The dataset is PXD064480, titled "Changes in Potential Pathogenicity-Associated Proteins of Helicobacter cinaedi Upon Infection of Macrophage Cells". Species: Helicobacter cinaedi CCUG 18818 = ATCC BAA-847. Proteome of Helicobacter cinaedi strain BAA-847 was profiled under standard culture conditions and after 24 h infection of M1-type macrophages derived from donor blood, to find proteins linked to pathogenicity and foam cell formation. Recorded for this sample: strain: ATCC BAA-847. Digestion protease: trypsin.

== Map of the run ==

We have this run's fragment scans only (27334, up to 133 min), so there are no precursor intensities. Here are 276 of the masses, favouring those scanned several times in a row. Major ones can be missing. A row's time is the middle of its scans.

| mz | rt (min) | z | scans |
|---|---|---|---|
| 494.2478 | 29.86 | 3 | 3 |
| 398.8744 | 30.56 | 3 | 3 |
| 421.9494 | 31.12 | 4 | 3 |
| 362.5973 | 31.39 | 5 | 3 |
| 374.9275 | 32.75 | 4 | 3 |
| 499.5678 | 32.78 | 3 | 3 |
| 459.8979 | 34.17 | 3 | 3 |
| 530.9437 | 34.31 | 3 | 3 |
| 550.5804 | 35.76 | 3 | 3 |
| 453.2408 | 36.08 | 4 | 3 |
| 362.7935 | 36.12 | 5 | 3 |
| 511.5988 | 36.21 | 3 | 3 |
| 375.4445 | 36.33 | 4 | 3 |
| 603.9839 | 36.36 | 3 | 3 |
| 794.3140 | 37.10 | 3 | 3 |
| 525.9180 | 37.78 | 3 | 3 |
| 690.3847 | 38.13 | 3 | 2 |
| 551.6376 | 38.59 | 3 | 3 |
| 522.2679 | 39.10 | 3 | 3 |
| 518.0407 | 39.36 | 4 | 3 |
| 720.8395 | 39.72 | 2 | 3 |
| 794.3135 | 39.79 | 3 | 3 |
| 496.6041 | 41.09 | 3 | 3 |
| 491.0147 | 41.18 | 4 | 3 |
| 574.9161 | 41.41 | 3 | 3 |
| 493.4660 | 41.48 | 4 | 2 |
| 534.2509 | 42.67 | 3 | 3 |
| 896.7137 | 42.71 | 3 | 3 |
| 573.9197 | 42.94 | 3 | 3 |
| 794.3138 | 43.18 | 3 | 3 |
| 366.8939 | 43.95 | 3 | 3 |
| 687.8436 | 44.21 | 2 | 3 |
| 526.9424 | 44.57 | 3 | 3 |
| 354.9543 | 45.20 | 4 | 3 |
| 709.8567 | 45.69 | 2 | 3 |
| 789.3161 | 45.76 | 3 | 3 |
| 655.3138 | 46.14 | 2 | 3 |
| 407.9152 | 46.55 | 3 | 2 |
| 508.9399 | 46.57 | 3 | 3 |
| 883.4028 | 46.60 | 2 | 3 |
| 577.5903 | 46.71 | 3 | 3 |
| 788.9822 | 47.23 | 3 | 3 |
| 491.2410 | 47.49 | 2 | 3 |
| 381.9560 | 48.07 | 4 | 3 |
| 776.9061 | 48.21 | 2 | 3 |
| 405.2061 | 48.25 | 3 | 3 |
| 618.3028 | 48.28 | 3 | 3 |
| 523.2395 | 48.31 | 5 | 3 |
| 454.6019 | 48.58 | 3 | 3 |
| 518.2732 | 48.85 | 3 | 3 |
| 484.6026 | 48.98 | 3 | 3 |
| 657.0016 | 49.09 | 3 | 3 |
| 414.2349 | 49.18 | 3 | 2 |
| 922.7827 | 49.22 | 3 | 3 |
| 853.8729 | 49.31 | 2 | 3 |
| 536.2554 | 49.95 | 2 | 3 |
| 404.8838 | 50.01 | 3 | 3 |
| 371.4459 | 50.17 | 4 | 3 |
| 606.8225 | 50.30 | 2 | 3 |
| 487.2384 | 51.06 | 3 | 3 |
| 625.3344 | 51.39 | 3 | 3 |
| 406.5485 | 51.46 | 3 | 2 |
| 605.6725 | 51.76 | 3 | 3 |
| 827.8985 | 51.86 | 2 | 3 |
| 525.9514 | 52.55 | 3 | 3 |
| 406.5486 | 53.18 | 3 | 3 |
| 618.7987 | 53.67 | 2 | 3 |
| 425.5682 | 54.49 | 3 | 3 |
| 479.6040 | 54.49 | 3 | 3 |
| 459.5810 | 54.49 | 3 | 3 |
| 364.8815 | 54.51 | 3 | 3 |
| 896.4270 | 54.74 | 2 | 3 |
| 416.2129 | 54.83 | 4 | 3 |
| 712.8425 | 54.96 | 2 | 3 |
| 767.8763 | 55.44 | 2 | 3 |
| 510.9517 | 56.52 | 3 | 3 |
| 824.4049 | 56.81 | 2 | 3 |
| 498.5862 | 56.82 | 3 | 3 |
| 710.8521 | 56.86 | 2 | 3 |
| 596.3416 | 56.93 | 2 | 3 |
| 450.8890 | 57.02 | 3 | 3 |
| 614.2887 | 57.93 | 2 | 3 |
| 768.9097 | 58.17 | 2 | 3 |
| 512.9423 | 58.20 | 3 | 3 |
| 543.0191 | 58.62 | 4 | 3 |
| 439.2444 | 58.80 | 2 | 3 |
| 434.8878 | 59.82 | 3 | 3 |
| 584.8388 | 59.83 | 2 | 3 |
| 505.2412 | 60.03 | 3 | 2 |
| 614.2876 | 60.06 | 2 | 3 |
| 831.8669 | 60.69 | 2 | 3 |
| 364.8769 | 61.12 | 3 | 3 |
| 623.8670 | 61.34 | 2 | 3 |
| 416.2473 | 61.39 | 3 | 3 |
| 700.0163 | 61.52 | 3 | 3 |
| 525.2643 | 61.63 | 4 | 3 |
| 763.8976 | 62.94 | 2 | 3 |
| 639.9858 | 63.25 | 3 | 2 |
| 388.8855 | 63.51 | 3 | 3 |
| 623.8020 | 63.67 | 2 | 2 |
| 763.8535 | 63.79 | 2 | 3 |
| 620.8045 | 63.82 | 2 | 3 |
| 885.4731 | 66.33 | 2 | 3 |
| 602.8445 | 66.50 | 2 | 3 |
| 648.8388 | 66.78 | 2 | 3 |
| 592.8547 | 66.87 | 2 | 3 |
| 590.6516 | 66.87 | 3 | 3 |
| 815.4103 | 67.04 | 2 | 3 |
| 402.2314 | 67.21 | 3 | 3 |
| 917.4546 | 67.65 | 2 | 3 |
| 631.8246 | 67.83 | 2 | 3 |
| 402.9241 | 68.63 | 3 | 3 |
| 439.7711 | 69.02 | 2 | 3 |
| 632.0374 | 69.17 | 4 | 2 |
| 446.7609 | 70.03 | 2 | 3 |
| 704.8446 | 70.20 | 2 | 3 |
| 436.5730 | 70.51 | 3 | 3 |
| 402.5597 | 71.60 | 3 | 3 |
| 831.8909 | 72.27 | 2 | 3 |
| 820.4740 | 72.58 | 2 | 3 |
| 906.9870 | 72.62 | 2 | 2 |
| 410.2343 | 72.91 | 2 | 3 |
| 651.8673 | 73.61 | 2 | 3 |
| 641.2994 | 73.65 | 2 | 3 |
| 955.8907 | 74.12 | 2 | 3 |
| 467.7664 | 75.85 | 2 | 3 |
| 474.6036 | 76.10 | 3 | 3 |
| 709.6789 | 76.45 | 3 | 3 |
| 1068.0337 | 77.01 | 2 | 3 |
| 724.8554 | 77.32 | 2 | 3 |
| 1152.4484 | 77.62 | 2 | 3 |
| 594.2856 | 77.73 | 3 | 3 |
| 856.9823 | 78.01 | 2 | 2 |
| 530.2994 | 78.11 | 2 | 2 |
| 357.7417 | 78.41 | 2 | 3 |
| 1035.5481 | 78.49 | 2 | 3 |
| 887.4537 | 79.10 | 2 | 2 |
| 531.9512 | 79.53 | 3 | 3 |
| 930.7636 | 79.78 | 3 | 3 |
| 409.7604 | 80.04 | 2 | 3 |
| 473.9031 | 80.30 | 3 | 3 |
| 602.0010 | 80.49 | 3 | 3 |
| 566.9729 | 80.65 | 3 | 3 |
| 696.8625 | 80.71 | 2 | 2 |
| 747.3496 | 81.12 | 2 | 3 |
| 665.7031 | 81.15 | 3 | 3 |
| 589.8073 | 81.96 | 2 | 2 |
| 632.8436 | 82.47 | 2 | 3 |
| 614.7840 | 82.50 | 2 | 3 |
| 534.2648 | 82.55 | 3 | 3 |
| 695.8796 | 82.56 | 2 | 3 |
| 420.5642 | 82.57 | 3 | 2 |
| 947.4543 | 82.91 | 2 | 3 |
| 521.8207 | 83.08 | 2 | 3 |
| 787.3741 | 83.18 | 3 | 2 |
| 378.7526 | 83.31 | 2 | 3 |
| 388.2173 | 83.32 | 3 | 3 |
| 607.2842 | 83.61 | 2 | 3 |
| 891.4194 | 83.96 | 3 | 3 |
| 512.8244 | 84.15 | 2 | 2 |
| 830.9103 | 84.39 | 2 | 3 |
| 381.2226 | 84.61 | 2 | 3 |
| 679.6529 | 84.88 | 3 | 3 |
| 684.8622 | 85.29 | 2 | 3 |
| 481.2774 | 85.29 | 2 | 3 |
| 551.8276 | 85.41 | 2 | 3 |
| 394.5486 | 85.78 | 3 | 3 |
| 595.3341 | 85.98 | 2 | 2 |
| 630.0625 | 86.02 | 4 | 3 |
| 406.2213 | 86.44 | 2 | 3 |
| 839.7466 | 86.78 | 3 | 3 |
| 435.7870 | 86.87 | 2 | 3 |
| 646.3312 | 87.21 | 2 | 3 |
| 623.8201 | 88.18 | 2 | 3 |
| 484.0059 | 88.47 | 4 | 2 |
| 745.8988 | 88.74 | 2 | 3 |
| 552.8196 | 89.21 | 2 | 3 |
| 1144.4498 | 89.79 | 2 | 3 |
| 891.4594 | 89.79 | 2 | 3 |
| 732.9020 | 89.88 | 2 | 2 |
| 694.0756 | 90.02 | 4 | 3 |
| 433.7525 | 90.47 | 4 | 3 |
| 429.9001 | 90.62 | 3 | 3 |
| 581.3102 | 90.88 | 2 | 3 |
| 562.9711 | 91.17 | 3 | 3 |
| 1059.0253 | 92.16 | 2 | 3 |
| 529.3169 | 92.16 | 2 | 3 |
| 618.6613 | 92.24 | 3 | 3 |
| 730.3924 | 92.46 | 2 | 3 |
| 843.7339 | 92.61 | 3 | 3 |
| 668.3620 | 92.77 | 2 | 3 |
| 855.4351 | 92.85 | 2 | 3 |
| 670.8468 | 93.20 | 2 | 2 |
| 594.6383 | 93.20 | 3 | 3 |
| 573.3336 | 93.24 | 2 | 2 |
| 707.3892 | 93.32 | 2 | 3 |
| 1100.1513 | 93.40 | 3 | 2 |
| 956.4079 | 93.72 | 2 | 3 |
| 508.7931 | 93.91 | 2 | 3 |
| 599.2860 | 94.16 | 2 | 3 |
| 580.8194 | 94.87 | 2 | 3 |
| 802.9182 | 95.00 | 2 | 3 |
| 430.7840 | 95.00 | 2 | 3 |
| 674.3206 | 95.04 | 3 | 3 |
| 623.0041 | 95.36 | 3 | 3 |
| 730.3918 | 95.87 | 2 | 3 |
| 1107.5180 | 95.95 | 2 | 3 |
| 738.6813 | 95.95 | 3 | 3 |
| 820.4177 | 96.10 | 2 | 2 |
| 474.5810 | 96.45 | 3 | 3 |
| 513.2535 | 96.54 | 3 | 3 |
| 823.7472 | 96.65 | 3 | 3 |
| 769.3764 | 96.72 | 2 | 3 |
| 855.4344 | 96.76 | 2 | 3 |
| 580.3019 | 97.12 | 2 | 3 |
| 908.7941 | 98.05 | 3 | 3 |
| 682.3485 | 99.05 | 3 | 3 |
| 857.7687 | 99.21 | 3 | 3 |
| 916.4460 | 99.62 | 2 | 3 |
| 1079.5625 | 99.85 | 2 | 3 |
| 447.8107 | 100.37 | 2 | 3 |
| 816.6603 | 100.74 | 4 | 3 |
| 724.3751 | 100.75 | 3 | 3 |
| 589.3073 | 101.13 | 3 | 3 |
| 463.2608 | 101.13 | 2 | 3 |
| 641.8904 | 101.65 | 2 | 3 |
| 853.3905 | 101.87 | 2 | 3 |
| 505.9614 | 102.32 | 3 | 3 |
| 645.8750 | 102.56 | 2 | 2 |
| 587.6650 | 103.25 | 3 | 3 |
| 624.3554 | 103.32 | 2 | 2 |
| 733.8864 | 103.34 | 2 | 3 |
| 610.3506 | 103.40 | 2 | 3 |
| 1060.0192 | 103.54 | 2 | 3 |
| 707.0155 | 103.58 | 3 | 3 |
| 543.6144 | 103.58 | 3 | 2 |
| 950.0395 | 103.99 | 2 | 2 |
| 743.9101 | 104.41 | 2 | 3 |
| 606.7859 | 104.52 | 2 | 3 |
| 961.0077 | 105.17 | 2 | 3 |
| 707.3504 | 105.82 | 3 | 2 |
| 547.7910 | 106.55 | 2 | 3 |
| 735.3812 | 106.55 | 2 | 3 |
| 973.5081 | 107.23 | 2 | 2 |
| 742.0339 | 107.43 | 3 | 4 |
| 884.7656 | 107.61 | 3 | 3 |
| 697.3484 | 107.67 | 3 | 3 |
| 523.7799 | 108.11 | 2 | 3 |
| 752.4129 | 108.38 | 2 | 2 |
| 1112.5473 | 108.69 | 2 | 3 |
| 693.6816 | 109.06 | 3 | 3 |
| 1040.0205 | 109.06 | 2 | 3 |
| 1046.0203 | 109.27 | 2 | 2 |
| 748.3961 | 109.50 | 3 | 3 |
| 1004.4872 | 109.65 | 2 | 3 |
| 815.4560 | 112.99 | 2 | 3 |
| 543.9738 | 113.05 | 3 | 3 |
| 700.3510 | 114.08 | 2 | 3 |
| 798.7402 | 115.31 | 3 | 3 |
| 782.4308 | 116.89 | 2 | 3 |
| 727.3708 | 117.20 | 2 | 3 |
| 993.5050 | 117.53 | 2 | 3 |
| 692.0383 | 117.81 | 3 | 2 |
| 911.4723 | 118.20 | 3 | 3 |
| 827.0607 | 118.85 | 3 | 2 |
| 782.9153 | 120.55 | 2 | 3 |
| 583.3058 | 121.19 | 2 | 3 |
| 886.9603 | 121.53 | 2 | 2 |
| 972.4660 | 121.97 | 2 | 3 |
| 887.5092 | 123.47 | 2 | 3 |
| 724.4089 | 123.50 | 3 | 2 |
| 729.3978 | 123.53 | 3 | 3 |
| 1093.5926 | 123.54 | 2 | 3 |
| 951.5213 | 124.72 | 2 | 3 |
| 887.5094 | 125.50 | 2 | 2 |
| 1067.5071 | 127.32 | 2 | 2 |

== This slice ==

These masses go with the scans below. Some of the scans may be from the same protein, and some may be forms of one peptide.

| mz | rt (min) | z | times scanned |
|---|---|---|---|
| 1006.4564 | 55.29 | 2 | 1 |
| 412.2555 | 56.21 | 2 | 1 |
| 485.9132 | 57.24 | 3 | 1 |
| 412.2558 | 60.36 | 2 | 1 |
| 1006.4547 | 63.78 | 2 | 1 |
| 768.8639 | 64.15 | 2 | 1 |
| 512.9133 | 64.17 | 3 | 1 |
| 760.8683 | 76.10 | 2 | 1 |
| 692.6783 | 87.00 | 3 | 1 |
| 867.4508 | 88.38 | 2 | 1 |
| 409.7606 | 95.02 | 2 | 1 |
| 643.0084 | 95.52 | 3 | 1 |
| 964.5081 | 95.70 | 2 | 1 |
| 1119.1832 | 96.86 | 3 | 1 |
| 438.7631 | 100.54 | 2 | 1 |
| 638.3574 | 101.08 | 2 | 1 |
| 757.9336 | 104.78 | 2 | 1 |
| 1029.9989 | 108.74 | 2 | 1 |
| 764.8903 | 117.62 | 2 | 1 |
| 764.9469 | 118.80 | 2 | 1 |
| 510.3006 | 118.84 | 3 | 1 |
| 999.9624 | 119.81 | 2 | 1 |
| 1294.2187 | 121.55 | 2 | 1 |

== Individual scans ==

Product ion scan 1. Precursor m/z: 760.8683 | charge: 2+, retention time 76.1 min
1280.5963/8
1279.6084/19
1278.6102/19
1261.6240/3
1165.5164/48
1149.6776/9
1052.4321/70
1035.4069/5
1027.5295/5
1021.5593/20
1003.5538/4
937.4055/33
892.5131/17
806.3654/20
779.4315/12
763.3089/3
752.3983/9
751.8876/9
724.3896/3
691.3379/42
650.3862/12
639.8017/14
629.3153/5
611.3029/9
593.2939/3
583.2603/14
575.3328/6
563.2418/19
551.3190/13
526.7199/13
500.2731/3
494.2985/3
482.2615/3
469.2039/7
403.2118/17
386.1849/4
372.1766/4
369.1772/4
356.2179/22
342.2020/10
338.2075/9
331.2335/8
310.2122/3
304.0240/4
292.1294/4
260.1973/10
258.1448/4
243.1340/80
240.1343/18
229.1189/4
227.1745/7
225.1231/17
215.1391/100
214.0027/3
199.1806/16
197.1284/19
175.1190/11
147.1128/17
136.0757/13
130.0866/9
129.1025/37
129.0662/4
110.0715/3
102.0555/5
Ion assignments:
ion	m/z
y1	175.12
y3	403.21
y4	563.24
y5	691.34
y6	806.37
y7	937.41
y7^2	469.20
y8	1052.43
y8^2	526.72
y9	1165.52
y9^2	583.26
y10	1278.61
y10^2	639.80
b2	243.13
b3	356.22
y3-NH3	386.18
y8-NH3	1035.41
b2-H2O	225.12
b3-H2O	338.21
a1	102.06
a2	215.14
int. II-CO	199.18
int. II	227.17
int. ID	229.12
int. IID	342.20
y10 isotope	1279.61
Possible peptides: {"EIIIDMDKC(+57.02)PMR": "99%"}

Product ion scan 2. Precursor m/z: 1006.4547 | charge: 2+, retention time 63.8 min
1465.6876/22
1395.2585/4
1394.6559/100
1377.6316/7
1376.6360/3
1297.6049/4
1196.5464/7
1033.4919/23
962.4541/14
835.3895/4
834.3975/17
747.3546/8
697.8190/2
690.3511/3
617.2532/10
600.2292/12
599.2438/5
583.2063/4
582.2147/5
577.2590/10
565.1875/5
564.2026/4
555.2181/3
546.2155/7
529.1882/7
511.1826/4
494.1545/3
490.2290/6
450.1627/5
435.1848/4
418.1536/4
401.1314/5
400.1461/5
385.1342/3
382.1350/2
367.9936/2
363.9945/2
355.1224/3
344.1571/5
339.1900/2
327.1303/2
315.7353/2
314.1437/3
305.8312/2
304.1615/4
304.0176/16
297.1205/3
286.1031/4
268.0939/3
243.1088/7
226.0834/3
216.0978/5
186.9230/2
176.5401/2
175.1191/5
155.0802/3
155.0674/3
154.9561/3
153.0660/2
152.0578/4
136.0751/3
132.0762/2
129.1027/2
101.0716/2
Ion assignments:
ion	m/z
y1	175.12
y2	304.16
y4	490.23
y5	577.26
y8	834.40
y9	962.45
y10	1033.49
y11	1196.55
y12	1297.60
y13	1394.66
y14	1465.69
b4	418.15
b5	546.22
b6	617.25
y13-H2O	1376.64
y13-NH3	1377.63
b3-H2O	286.10
b4-H2O	400.15
b4-NH3	401.13
b5-NH3	529.19
b6-H2O	599.24
b6-NH3	600.23
int. TN	216.10
int. NQ	243.11
int. NQA	314.14
int. TNQ	344.16
imm Q	101.07
imm Y	136.08
Possible peptides: {"N(+0.98)STNQAPTYAQSGLSGEER selected as M+1": "75%", "NSTN(+0.98)QAPTYAQSGLSGEER selected as M+1": "15%"}

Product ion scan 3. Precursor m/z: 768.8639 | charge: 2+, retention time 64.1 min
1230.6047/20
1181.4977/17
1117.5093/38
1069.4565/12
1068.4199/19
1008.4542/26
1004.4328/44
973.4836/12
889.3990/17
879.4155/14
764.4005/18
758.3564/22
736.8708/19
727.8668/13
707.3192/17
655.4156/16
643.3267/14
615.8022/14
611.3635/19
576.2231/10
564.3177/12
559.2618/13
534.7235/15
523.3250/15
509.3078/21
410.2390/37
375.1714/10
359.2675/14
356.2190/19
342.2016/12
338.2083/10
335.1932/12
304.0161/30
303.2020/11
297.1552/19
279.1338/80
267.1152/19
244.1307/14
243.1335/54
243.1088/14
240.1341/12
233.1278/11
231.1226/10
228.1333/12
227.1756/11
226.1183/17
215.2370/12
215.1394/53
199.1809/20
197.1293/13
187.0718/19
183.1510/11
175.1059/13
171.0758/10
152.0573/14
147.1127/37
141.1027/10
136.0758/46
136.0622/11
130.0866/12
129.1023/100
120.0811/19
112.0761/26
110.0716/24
Relative to scan 1, this peptide measures about 15.99 Da heavier. Shared peaks include that scan's b2 and b3. Shifted by that mass, divided by the ion's charge: scan 1's y5 to 707.32, y8 to 1068.42, y8^2 to 534.72, y9 to 1181.50.
Ion assignments:
ion	m/z
y5	707.32
y8	1068.42
y8^2	534.72
y9	1181.50
b2	243.13
b3	356.22
y6-CH4SO	758.36
y7-CH4SO	889.40
y9-CH4SO	1117.51
b3-H2O	338.21
a2	215.14
Possible peptides: {"EIIIDMDKC(+57.02)PM(+15.99)R": "65%", "EIIIDM(+15.99)DKC(+57.02)PMR": "20%"}

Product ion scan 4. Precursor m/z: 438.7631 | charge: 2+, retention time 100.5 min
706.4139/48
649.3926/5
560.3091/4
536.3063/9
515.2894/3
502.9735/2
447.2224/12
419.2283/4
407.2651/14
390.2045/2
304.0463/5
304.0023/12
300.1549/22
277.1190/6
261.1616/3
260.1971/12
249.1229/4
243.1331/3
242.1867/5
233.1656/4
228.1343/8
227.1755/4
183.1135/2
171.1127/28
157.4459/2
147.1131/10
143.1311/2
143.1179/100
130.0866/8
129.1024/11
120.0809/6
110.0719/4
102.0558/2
Ion assignments:
ion	m/z
y1	147.11
y2	260.20
y3	407.27
y4	536.31
y5	649.39
y6	706.41
b2	171.11
b3	228.13
y1-H2O	129.10
y1-NH3	130.09
y2-H2O	242.19
a2	143.12
int. FL-CO	233.17
int. LE	243.13
int. EF-CO	249.12
int. FL	261.16
int. EF	277.12
int. GLE	300.15
int. LEF	390.20
int. GLEF	447.22
imm E	102.06
imm F	120.08
Possible peptides: {"GLGLEFLK": "99%"}

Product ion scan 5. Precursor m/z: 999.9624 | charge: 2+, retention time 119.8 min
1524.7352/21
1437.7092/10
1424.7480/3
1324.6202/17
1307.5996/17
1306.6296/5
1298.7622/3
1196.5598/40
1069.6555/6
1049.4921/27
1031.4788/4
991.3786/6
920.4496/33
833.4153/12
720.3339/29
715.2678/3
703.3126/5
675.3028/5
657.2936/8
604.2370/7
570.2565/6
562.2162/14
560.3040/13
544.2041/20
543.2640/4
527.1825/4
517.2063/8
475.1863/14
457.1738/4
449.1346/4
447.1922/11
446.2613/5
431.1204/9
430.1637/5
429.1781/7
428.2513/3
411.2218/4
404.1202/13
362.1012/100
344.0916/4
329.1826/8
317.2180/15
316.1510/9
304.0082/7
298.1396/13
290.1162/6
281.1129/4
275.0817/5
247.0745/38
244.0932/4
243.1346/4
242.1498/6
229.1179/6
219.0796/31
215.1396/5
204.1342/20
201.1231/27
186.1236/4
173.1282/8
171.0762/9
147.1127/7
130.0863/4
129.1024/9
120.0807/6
Ion assignments:
ion	m/z
y1	147.11
y2	204.13
y3	317.22
y4	446.26
y5	560.30
y6	720.33
y7	833.42
y8	920.45
y9	1049.49
y10	1196.56
y11	1324.62
y12	1437.71
y13	1524.74
b2	247.07
b3	362.10
b4	475.19
b5	562.22
b6	675.30
y1-H2O	129.10
y1-NH3	130.09
y2-H2O	186.12
y4-H2O	428.25
y6-NH3	703.31
y9-H2O	1031.48
y11-NH3	1307.60
b3-H2O	344.09
b4-H2O	457.17
b5-H2O	544.20
b6-H2O	657.29
a2	219.08
a4	447.19
int. IS-CO	173.13
int. IS	201.12
int. EL-CO	215.14
int. DI	229.12
int. LQ	242.15
int. EL	243.13
int. NE	244.09
int. C(+57.02)N	275.08
int. DIS-H2O	298.14
int. DIS	316.15
int. SLQ	329.18
int. C(+57.02)NE	404.12
int. LC(+57.02)NE	517.21
imm F	120.08
Possible peptides: {"DMDISLQFESLC(+57.02)NELGK": "99%"}

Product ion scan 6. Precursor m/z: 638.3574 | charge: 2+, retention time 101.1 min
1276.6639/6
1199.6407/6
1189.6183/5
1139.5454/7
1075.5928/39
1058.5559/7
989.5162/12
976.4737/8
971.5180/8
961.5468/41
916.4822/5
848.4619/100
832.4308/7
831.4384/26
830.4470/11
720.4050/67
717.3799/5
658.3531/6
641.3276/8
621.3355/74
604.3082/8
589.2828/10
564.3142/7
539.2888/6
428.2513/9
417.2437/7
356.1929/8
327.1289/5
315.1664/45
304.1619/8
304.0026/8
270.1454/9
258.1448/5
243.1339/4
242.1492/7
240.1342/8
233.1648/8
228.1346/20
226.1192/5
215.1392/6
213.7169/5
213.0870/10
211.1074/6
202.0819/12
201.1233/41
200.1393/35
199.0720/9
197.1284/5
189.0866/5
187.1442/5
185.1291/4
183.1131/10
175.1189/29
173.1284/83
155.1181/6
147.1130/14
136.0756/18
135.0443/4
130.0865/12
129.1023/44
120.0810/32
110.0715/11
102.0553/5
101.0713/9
Ion assignments:
ion	m/z
y1	175.12
y2	304.16
y3	417.24
y4	564.31
y5	621.34
y6	720.41
y7	848.46
y8	961.55
y9	1075.59
b2	201.12
b3	315.17
b4	428.25
y5-NH3	604.31
y7-H2O	830.45
y7-NH3	831.44
y9-NH3	1058.56
b2-H2O	183.11
a2	173.13
int. LN-CO	200.14
int. IE-CO	215.14
int. LN	228.13
int. IQ	242.15
int. IE	243.13
int. NIQ	356.19
imm Q	101.07
imm E	102.06
imm F	120.08
Possible peptides: {"SLNIQVGFIER": "99%"}

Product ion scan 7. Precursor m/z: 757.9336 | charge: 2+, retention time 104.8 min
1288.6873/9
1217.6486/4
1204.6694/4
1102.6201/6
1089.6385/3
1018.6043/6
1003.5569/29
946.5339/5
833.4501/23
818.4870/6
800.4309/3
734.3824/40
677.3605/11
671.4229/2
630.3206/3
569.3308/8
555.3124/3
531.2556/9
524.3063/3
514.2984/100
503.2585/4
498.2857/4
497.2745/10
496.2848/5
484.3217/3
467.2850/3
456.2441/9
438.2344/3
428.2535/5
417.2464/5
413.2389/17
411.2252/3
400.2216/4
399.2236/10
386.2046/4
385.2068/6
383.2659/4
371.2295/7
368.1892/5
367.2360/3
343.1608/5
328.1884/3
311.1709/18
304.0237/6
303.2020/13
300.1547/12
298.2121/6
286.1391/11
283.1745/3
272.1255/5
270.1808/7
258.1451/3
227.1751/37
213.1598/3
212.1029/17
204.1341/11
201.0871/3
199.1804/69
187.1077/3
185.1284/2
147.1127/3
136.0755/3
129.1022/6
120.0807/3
Ion assignments:
ion	m/z
y1	147.11
y2	204.13
y3	303.20
y4	417.25
y5	514.30
y6	677.36
y7	734.38
y8	833.45
y9	946.53
y10	1003.56
y11	1102.62
y12	1217.65
y13	1288.69
b2	227.18
b3	298.21
b4	413.24
b6	569.33
y1-H2O	129.10
y2-NH3	187.11
y4-NH3	400.22
y5-NH3	497.27
a2	199.18
int. IA	185.13
int. PN	212.10
int. LV	213.16
int. VGL	270.18
int. DVG	272.13
int. ADV	286.14
int. IAD	300.15
int. PNV	311.17
int. ADVG	343.16
int. PNVG	368.19
int. DVGL	385.21
int. IADV	399.22
imm Y	136.08
Possible peptides: {"LIADVGLVGYPNVGK": "99%"}

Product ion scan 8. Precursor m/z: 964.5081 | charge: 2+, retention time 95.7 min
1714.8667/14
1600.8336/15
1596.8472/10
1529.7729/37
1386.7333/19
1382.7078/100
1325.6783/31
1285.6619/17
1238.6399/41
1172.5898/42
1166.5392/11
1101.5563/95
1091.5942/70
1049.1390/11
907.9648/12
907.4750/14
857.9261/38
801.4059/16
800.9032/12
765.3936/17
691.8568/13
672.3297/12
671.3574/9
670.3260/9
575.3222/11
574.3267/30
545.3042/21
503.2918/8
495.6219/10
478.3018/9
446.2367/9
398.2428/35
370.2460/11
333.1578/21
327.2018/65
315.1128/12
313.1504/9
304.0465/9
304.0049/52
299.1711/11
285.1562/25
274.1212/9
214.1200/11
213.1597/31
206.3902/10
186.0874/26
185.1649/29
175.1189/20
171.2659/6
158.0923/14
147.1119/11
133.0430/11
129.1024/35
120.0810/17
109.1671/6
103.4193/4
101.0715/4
Ion assignments:
ion	m/z
y1	175.12
y5	503.29
y6	574.33
y10	1091.59
y11	1238.64
y12	1325.68
y13	1382.71
y13^2	691.86
y14	1529.77
y14^2	765.39
y15	1600.83
y15^2	800.90
y16	1714.87
y16^2	857.93
y17^2	907.48
b2	213.16
b3	327.20
b4	398.24
b5	545.30
y1-NH3	158.09
b7-H2O	671.36
b7-NH3	672.33
a2	185.16
a4	370.25
int. NA	186.09
int. VN	214.12
int. VNA	285.16
int. NAF	333.16
imm F	120.08
y15^2 isotope	801.41
Possible peptides: {"LVNAFGSFKPYEAAASVR selected as M+1": "99%"}

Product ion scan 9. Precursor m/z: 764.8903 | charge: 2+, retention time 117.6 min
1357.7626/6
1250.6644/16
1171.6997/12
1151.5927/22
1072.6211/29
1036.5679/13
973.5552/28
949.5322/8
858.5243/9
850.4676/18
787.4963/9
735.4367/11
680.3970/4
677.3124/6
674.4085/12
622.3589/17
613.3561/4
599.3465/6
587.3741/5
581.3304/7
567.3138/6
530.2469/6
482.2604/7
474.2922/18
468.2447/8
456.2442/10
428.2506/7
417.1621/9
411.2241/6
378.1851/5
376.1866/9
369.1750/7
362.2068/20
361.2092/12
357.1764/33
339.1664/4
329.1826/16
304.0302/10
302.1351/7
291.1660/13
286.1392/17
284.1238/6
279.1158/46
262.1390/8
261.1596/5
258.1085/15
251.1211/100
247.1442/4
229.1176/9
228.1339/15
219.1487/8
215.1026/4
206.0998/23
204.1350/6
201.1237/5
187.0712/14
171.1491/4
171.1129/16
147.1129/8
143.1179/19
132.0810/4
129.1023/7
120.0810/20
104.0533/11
Ion assignments:
ion	m/z
y1	147.11
y2	204.14
y3	291.17
y4	362.21
y6	622.36
y7	735.44
y8	850.47
y9	949.53
y10	1036.57
y11	1151.59
y12	1250.66
b2	279.12
b3	378.19
y1-H2O	129.10
a2	251.12
int. DI-CO	201.12
int. VD	215.10
int. FV-CO	219.15
int. DI	229.12
int. FV	247.14
int. IF	261.16
int. VDS-H2O	284.12
int. VDS	302.14
int. IASG	329.18
int. DIF	376.19
int. DSVD	417.16
imm M	104.05
imm F	120.08
Possible peptides: {"MFVDSVDIFIASGK": "99%"}
Likely also present: VAGEVVDALSIIVDK [z=2] - b2 171.11, b3 228.13, y2 262.14, b4 357.18, y3 361.21, b5 456.24, y4 474.29, y5 587.37, y6 674.41, y7 787.50, y8 858.52, y9 973.56, y10 1072.62, y11 1171.70, y13 1357.76

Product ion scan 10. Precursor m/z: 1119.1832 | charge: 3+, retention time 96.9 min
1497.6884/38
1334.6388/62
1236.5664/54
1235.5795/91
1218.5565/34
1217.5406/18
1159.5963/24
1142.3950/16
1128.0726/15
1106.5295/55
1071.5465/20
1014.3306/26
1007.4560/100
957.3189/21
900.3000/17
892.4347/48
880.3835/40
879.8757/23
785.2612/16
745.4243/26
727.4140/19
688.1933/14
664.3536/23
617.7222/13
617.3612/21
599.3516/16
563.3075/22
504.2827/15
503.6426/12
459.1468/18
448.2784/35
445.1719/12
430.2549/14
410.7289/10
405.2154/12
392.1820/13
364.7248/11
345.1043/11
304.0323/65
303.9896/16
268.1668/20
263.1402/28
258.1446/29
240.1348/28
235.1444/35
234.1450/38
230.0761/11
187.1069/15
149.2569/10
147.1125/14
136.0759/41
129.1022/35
Ion assignments:
ion	m/z
y1	147.11
y2	234.15
y4	448.28
y5	563.31
y6	664.35
y8	892.43
y9	1007.46
y10	1106.53
y11	1235.58
y12	1334.64
y13	1497.69
b2	258.14
b3	405.22
b4	504.28
b5	617.36
b6	745.42
b10	1071.55
b19^2	879.88
y1-H2O	129.10
y11-H2O	1217.54
y11-NH3	1218.56
b2-H2O	240.13
b5-H2O	599.35
b6-H2O	727.41
int. DN	230.08
int. VY-CO	235.14
int. VY	263.14
int. DGGD	345.10
int. YVE	392.18
imm Y	136.08
b19^2 isotope	880.38
Possible peptides: {"EKFVIQGGPDGGDGGDGGDVYVEVDNNTDTLSK selected as M+1": "99%"}

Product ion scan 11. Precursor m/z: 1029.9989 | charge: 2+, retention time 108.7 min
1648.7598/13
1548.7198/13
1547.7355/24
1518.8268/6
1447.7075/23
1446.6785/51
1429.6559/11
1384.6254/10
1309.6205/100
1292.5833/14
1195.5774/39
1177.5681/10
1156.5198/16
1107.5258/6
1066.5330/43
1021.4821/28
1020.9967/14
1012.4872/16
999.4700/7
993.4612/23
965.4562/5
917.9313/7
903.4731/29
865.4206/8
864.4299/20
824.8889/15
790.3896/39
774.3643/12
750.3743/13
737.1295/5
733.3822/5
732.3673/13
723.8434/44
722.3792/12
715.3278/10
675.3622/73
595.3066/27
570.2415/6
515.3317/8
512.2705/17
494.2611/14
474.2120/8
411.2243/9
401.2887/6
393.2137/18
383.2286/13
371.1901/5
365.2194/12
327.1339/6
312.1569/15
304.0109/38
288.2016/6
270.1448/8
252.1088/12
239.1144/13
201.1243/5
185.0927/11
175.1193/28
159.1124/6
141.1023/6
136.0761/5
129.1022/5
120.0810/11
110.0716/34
Ion assignments:
ion	m/z
y1	175.12
y2	288.20
y3	401.29
y4	515.33
y5	675.36
y6	790.39
y7	903.47
y8	1066.53
y9	1195.58
y10	1309.62
y11	1446.68
y11^2	723.84
y12	1547.74
y12^2	774.36
y13	1648.76
y13^2	824.89
y15^2	917.93
b3	312.16
b4	411.22
b5	512.27
b7	750.37
b8	864.43
b9	993.46
b10	1156.52
b12	1384.63
y9-H2O	1177.57
y10-NH3	1292.58
y11-NH3	1429.66
y11-NH3^2	715.33
y14-H2O^2	865.42
b4-H2O	393.21
b5-H2O	494.26
b6-H2O	595.31
b7-H2O	732.37
a4	383.23
a7	722.38
precursor-H2O^2	1021.00
precursor-NH3^2	1021.48
int. IS	201.12
int. TH	239.11
int. HN	252.11
imm H	110.07
imm Y	136.08
Possible peptides: {"(-17.03)-QISVTTHNEYIDC(+57.02)NLLR": "99%"}

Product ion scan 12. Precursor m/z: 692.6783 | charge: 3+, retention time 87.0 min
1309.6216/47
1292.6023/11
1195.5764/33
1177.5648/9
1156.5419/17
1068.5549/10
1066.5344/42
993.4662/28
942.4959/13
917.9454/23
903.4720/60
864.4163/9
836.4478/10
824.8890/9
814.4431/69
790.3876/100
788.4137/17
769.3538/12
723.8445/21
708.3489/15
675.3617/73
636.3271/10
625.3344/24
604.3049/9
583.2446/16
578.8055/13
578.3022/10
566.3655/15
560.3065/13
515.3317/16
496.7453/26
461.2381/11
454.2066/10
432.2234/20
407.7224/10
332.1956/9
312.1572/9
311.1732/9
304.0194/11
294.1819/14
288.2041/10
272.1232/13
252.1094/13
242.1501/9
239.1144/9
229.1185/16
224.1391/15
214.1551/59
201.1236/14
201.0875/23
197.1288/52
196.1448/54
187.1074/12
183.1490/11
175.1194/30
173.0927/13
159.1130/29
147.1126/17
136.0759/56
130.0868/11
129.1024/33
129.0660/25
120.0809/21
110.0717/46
Relative to scan 11, this peptide measures about 17.03 Da heavier. Shared peaks include scan 11's y6, y7, y8, y9, y10, y11^2, y13^2 and y15^2.
Ion assignments:
ion	m/z
y1	175.12
y2	288.20
y4	515.33
y5	675.36
y6	790.39
y7	903.47
y8	1066.53
y9	1195.58
y10	1309.62
y11^2	723.84
y13^2	824.89
y15^2	917.95
b2	242.15
y9-H2O	1177.56
y10-NH3	1292.60
b2-H2O	224.14
b3-H2O	311.17
b3-NH3	312.16
b8-NH3	864.42
b8-H2O^2	432.22
b9-NH3	993.47
b9-H2O^2	496.75
a2	214.16
int. SV-CO	159.11
int. SV	187.11
int. IS	201.12
int. ID	229.12
int. TH	239.11
int. HN	252.11
int. TTHN	454.21
imm H	110.07
imm Y	136.08
Possible peptides: {"QISVTTHNEYIDC(+57.02)NLLR": "99%"}

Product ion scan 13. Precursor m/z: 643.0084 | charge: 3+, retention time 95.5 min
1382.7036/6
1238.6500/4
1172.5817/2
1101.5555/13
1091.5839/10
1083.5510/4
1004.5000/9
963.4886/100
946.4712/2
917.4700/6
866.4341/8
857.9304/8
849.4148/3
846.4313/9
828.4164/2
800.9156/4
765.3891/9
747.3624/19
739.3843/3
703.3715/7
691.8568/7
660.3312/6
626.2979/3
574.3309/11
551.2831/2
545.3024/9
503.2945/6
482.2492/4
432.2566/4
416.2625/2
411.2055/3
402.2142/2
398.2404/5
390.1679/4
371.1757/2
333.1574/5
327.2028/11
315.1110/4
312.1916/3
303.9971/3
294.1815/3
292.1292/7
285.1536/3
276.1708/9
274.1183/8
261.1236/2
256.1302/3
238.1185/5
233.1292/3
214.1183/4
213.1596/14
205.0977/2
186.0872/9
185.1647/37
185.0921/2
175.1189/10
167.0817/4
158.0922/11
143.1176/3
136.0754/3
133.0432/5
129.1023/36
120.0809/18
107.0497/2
Ion assignments:
ion	m/z
y1	175.12
y4	432.26
y5	503.29
y6	574.33
y7	703.37
y8	866.43
y9	963.49
y9^2	482.25
y10	1091.58
y11	1238.65
y13	1382.70
y13^2	691.86
y14^2	765.39
y15^2	800.92
y16^2	857.93
b2	213.16
b3	327.20
b4	398.24
b5	545.30
y1-NH3	158.09
y8-NH3	849.41
y9-NH3	946.47
b14-H2O^2	739.38
a2	185.16
int. NA	186.09
int. FG	205.10
int. VN	214.12
int. PY-CO	233.13
int. PY	261.12
int. FGS-H2O	274.12
int. FK	276.17
int. VNA	285.15
int. FGS	292.13
int. NAF	333.16
int. PYE	390.17
imm F	120.08
imm Y	136.08
Possible peptides: {"LVNAFGSFKPYEAAASVR": "99%"}
Likely also present: ATC(+57.02)PLTLAPSAVSDEQLR [z=3] - y3 416.26, y5 660.33, y6 747.36, y7 846.43, y8 917.47, y9 1004.50, b11 1083.55, y10 1101.56

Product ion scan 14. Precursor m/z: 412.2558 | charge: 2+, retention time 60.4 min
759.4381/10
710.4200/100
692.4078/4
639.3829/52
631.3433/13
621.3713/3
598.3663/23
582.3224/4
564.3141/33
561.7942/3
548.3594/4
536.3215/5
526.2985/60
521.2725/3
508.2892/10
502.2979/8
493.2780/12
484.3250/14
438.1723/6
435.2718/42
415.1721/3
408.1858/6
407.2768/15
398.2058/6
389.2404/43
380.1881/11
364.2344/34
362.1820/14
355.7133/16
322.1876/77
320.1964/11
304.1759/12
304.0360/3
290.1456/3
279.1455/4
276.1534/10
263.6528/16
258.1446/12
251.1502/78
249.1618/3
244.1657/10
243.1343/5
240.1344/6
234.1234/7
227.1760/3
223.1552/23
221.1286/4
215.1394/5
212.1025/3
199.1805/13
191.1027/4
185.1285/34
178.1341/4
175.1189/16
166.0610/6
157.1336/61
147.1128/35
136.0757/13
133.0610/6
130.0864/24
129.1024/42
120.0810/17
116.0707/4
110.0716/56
Ion assignments:
ion	m/z
y1	147.11
y3	389.24
y6	710.42
y6^2	355.71
b2	251.15
b3	322.19
b4	435.27
b5	564.31
y1-H2O	129.10
y1-NH3	130.09
y6-H2O	692.41
b3-H2O	304.18
a2	223.16
a4	407.28
a5	536.32
int. AL-CO	157.13
int. AL	185.13
int. LE-CO	215.14
int. LE	243.13
imm H	110.07
Possible peptides: {"IHALELK": "50%", "HIALELK": "25%"}

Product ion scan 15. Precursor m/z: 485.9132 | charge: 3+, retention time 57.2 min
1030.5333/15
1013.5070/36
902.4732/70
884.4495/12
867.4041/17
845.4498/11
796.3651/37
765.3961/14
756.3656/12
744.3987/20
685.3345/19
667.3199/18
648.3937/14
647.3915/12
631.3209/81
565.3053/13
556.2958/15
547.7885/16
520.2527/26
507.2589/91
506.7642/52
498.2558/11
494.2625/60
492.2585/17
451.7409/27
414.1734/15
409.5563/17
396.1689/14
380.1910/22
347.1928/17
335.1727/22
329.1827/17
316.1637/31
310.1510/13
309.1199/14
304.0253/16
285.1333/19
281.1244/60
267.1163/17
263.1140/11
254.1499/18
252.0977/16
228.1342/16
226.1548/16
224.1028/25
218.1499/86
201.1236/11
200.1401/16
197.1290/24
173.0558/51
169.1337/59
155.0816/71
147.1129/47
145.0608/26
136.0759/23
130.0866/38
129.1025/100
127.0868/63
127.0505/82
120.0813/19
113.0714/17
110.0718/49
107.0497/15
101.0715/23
Ion assignments: none
Possible peptides: not identified

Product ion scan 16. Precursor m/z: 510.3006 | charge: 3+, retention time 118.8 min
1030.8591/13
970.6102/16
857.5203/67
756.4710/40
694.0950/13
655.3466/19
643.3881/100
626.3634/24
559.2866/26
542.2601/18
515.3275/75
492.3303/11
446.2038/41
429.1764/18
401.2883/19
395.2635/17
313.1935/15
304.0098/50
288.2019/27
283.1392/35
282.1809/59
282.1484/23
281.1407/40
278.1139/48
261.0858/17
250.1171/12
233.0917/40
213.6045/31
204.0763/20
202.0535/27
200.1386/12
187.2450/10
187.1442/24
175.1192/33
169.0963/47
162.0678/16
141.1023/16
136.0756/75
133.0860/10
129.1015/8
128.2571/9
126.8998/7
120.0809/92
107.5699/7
Ion assignments:
ion	m/z
y1	175.12
y2	288.20
y3	401.29
y4	515.33
y5	643.39
y6	756.47
y7	857.52
y8	970.61
b2	278.11
b4	446.20
b5	559.29
y5-NH3	626.36
b2-NH3	261.09
b4-NH3	429.18
b5-NH3	542.26
b6-NH3	655.35
a2	250.12
int. PA-CO	141.10
int. PA	169.10
int. PAI	282.18
int. NPA	283.14
int. PAII	395.26
imm Y	136.08
Possible peptides: {"YNPAIITLQNILR": "99%"}

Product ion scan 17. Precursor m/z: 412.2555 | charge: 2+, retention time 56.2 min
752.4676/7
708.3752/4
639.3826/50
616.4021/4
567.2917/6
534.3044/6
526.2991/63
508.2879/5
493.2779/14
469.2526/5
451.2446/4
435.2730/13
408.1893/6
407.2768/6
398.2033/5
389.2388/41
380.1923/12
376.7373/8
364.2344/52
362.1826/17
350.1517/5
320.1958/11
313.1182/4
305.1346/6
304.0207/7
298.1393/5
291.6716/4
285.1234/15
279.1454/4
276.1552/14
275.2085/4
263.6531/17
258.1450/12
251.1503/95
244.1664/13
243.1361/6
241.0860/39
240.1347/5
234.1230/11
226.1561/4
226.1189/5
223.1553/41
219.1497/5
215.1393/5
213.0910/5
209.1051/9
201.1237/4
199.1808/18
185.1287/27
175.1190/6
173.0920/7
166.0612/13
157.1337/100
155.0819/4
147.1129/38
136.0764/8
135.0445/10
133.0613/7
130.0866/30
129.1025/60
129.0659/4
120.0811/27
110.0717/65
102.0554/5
Ion assignments:
ion	m/z
y1	147.11
y2	276.16
y3	389.24
b2	251.15
b4	435.27
y1-H2O	129.10
y1-NH3	130.09
y2-H2O	258.15
a2	223.16
a4	407.28
imm E	102.06
imm H	110.07
Possible peptides: {"HIALLEK": "60%", "HIALELK": "15%"}

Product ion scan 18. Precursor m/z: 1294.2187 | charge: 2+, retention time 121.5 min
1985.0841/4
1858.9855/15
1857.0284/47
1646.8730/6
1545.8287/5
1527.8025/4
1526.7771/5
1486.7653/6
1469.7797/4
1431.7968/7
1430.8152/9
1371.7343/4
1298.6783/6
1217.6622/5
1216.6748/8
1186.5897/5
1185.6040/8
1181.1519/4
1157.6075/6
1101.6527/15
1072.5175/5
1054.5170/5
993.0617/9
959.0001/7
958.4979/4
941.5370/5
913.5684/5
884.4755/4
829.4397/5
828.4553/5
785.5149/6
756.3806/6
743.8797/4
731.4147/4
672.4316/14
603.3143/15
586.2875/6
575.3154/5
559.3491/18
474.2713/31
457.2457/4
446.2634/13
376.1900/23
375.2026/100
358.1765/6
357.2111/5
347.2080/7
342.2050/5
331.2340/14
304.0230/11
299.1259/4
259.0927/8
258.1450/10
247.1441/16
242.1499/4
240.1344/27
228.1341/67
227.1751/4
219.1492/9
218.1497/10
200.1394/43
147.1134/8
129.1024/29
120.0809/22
Ion assignments:
ion	m/z
y1	147.11
y2	218.15
y3	331.23
y4	446.26
y5	559.35
y6	672.43
y7	785.51
y8	913.57
y10	1101.65
y11	1216.67
y13	1430.82
y14	1545.83
y15	1646.87
y17	1857.03
y18	1985.08
y18^2	993.06
b2	228.13
b3	375.20
b4	474.27
b5	603.31
b6	731.41
b7	828.46
b8	941.54
b10	1157.61
b12	1371.73
b13	1486.77
b13^2	743.88
b17^2	958.50
y1-H2O	129.10
y14-H2O	1527.80
b3-NH3	358.18
b4-NH3	457.25
b5-NH3	586.29
b13-NH3	1469.78
a2	200.14
a3	347.21
a5	575.32
int. FV-CO	219.15
int. II	227.18
int. EK-H2O	240.13
int. QI	242.15
int. FV	247.14
int. EK	258.15
int. ILD	342.21
int. VEK	357.21
imm F	120.08
b17^2 isotope	959.00
Possible peptides: {"NIFVEKPLTDTLDSTQIILDLAK": "99%"}

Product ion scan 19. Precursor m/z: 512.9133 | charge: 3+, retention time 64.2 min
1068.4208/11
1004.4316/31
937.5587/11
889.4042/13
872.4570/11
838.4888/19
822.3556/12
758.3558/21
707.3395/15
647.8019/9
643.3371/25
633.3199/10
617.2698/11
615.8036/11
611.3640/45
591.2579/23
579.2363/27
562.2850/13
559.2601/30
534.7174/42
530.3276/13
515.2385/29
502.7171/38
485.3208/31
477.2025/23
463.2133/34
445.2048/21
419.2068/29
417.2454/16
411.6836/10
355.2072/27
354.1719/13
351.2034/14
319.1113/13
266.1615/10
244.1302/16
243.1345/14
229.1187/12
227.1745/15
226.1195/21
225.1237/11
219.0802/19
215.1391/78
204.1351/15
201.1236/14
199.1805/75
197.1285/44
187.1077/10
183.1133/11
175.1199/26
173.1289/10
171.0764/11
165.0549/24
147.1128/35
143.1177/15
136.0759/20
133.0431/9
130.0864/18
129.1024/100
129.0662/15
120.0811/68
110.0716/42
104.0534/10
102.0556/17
Compared with scan 1, this peptide measures about 16.00 Da heavier. Shared peaks include that scan's b2 and y1. Shifted by that mass, divided by the ion's charge: that scan's y3 to 419.21, y4 to 579.24, y5 to 707.34, y6 to 822.36, y7^2 to 477.20.
Ion assignments:
ion	m/z
y1	175.12
y3	419.21
y4	579.24
y5	707.34
y5^2	354.17
y6	822.36
y6^2	411.68
y7^2	477.20
y8	1068.42
y8^2	534.72
y9^2	591.26
y10^2	647.80
b2	243.13
y3-CH4SO	355.21
y4-CH4SO	515.24
y5-CH4SO	643.34
y7-CH4SO	889.40
y7-CH4SO^2	445.20
y8-CH4SO	1004.43
y8-CH4SO^2	502.72
y9-CH4SO^2	559.26
y10-CH4SO^2	615.80
b2-H2O	225.12
a1	102.06
a2	215.14
imm M	104.05
imm C(cam)	133.04
Possible peptides: {"EIIIDMDKC(+57.02)PM(+15.99)R": "99%"}

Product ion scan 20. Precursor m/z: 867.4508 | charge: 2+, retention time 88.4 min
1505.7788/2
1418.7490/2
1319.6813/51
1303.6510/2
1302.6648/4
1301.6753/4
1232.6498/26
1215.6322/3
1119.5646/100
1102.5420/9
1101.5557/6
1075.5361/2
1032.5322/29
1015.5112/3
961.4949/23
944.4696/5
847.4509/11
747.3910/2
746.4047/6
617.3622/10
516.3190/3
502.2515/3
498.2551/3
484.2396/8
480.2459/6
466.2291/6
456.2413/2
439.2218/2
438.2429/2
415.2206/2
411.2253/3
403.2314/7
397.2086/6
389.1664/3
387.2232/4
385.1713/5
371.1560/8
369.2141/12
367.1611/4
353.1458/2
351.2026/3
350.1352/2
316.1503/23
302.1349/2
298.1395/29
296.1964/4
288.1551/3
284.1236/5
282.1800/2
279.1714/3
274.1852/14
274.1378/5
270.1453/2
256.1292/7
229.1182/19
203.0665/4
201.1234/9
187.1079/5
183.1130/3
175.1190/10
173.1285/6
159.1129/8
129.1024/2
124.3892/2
Ion assignments:
ion	m/z
y1	175.12
y2	274.19
y3	403.23
y4	516.32
y5	617.36
y6	746.40
y7	847.45
y8	961.49
y9	1032.53
y10	1119.56
y11	1232.65
y12	1319.68
y13	1418.75
y14	1505.78
b2	229.12
b3	316.15
b4	415.22
b5	502.25
y8-NH3	944.47
y9-NH3	1015.51
y10-H2O	1101.56
y10-NH3	1102.54
y11-NH3	1215.63
y12-H2O	1301.68
y12-NH3	1302.66
b3-H2O	298.14
b4-H2O	397.21
b5-H2O	484.24
a2	201.12
a3	288.16
a4	387.22
int. SV-CO	159.11
int. SV	187.11
int. DS	203.07
int. SVS-H2O	256.13
int. SVS	274.14
int. DSV-H2O	284.12
int. DSV	302.13
int. DSVS	389.17
Possible peptides: {"LDSVSISANTETIEVR": "99%"}

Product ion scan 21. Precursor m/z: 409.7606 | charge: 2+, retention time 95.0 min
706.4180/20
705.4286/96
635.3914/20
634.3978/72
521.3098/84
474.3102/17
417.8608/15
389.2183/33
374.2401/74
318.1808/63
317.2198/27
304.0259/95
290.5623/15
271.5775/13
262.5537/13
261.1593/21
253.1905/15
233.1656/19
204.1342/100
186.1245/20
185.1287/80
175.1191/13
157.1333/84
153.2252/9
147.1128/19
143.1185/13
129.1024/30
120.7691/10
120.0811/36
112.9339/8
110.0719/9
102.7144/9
Ion assignments:
ion	m/z
y1	147.11
y2	204.13
y3	317.22
y4	374.24
y5	521.31
y5^2	261.16
y6	634.40
y7	705.43
b2	185.13
y1-H2O	129.10
y2-H2O	186.12
a2	157.13
int. LFG	318.18
int. ALFG	389.22
imm F	120.08
Possible peptides: {"IALFGIGK": "99%"}

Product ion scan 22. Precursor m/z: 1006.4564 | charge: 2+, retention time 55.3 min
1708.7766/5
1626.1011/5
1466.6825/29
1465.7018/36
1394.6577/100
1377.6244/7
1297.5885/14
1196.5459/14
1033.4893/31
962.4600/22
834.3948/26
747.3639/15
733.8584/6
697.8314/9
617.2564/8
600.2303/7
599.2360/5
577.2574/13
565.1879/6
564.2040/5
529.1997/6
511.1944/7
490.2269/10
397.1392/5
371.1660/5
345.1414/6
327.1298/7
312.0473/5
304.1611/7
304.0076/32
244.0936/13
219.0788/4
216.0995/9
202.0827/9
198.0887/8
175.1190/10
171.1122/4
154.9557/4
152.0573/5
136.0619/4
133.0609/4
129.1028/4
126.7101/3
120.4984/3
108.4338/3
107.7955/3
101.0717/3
Ion assignments:
ion	m/z
y1	175.12
y2	304.16
y4	490.23
y5	577.26
y7	747.36
y8	834.39
y9	962.46
y10	1033.49
y11	1196.55
y12	1297.59
y13	1394.66
y13^2	697.83
y14	1465.70
y16	1708.78
b2	202.08
b6	617.26
y13-NH3	1377.62
b6-H2O	599.24
b6-NH3	600.23
int. GL	171.11
int. QS-H2O	198.09
int. QS	216.10
int. N(+0.98)Q	244.09
int. TN(+0.98)Q-H2O	327.13
int. TN(+0.98)Q	345.14
imm Q	101.07
Possible peptides: {"NSTN(+0.98)QAPTYAQSGLSGEER selected as M+1": "75%", "NSTNQ(+0.98)APTYAQSGLSGEER selected as M+1": "10%"}

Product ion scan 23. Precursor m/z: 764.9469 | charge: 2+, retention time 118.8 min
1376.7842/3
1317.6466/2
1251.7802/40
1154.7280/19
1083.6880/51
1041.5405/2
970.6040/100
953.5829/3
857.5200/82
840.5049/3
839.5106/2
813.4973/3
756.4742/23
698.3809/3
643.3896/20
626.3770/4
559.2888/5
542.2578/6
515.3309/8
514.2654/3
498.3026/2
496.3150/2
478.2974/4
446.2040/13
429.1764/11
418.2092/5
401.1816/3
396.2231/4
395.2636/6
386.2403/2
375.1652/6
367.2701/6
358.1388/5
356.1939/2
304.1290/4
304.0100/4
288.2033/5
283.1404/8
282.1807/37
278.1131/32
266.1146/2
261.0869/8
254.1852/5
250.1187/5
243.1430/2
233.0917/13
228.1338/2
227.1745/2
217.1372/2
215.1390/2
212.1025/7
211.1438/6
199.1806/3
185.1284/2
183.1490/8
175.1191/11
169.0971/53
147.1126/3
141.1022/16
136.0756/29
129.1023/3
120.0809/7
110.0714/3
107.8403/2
Same neutral mass as scan 16, at another charge and at about the same time. Shared peaks include that scan's b5, y1, y2, y4, y5, y6, y7 and y8.
Ion assignments:
ion	m/z
y1	175.12
y2	288.20
y4	515.33
y5	643.39
y6	756.47
y7	857.52
y8	970.60
y9	1083.69
y10	1154.73
y11	1251.78
b2	278.11
b3	375.17
b4	446.20
b5	559.29
y4-NH3	498.30
y7-H2O	839.51
y8-NH3	953.58
b2-NH3	261.09
b3-NH3	358.14
b4-NH3	429.18
b5-NH3	542.26
a2	250.12
a4	418.21
int. PA-CO	141.10
int. PA	169.10
int. AI	185.13
int. II-CO	199.18
int. NP	212.10
int. IT	215.14
int. II	227.17
int. NI	228.13
int. PAI	282.18
int. NPA	283.14
int. LQN	356.19
int. PAII	395.26
int. NPAI	396.22
int. PAIIT	496.32
imm Y	136.08
Possible peptides: {"YNPAIITLQNILR": "99%"}

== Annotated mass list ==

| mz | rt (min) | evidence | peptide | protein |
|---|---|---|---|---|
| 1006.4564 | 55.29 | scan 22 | NSTN(+0.98)QAPTYAQSGLSGEER selected as M+1 (uncertain) | obgE |
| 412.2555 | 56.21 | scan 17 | HIALLEK (uncertain) | - |
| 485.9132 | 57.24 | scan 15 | unknown | - |
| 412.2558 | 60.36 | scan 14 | IHALELK (uncertain) | - |
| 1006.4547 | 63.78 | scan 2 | N(+0.98)STNQAPTYAQSGLSGEER selected as M+1 (uncertain) | obgE |
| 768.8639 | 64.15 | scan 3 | EIIIDMDKC(+57.02)PM(+15.99)R (site uncertain) | obgE |
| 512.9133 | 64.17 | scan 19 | EIIIDMDKC(+57.02)PM(+15.99)R | obgE |
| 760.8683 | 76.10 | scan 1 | EIIIDMDKC(+57.02)PMR | obgE |
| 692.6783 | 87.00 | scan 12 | QISVTTHNEYIDC(+57.02)NLLR | Oxidoreductase (A0AAI8MLG2) |
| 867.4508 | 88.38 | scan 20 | LDSVSISANTETIEVR | Oxidoreductase (A0AAI8MLG2) |
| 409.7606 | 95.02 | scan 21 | IALFGIGK | Oxidoreductase (A0AAI8MLG2) |
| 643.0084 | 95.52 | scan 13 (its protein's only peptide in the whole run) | LVNAFGSFKPYEAAASVR | Cyclic nucleotide-binding domain protein (A0AAI8MLS4) (rests on one peptide) |
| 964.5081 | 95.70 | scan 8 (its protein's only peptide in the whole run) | LVNAFGSFKPYEAAASVR selected as M+1 | Cyclic nucleotide-binding domain protein (A0AAI8MLS4) (rests on one peptide) |
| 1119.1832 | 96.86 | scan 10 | EKFVIQGGPDGGDGGDGGDVYVEVDNNTDTLSK selected as M+1 | obgE |
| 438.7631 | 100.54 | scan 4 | GLGLEFLK | obgE |
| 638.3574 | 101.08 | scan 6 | SLNIQVGFIER | Oxidoreductase (A0AAI8MLG2) |
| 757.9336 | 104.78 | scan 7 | LIADVGLVGYPNVGK | obgE |
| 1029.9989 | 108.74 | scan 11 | (-17.03)-QISVTTHNEYIDC(+57.02)NLLR | Oxidoreductase (A0AAI8MLG2) |
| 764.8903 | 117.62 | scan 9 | MFVDSVDIFIASGK | obgE |
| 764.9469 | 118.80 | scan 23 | YNPAIITLQNILR | Oxidoreductase (A0AAI8MLG2) |
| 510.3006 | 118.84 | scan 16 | YNPAIITLQNILR | Oxidoreductase (A0AAI8MLG2) |
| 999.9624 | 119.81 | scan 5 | DMDISLQFESLC(+57.02)NELGK | obgE |
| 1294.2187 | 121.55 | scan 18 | NIFVEKPLTDTLDSTQIILDLAK | Oxidoreductase (A0AAI8MLG2) |

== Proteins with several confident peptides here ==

- Scans 1, 2, 3, 4, 5, 7, 9, 10, 19 and 22: 7 peptides of GTPase Obg (obgE, A0AAI8MM32). These scans cover residues 1-14, 25-57, 102-113, 131-149, 157-171, 225-232 and 249-265 of its 384 residues.
- Scans 6, 11, 12, 16, 18, 20, 21 and 23: 6 peptides of Oxidoreductase (HCBAA847_0254, A0AAI8MLG2). These scans cover residues 7-14, 89-111, 114-137, 223-239 and 253-268 of its 327 residues.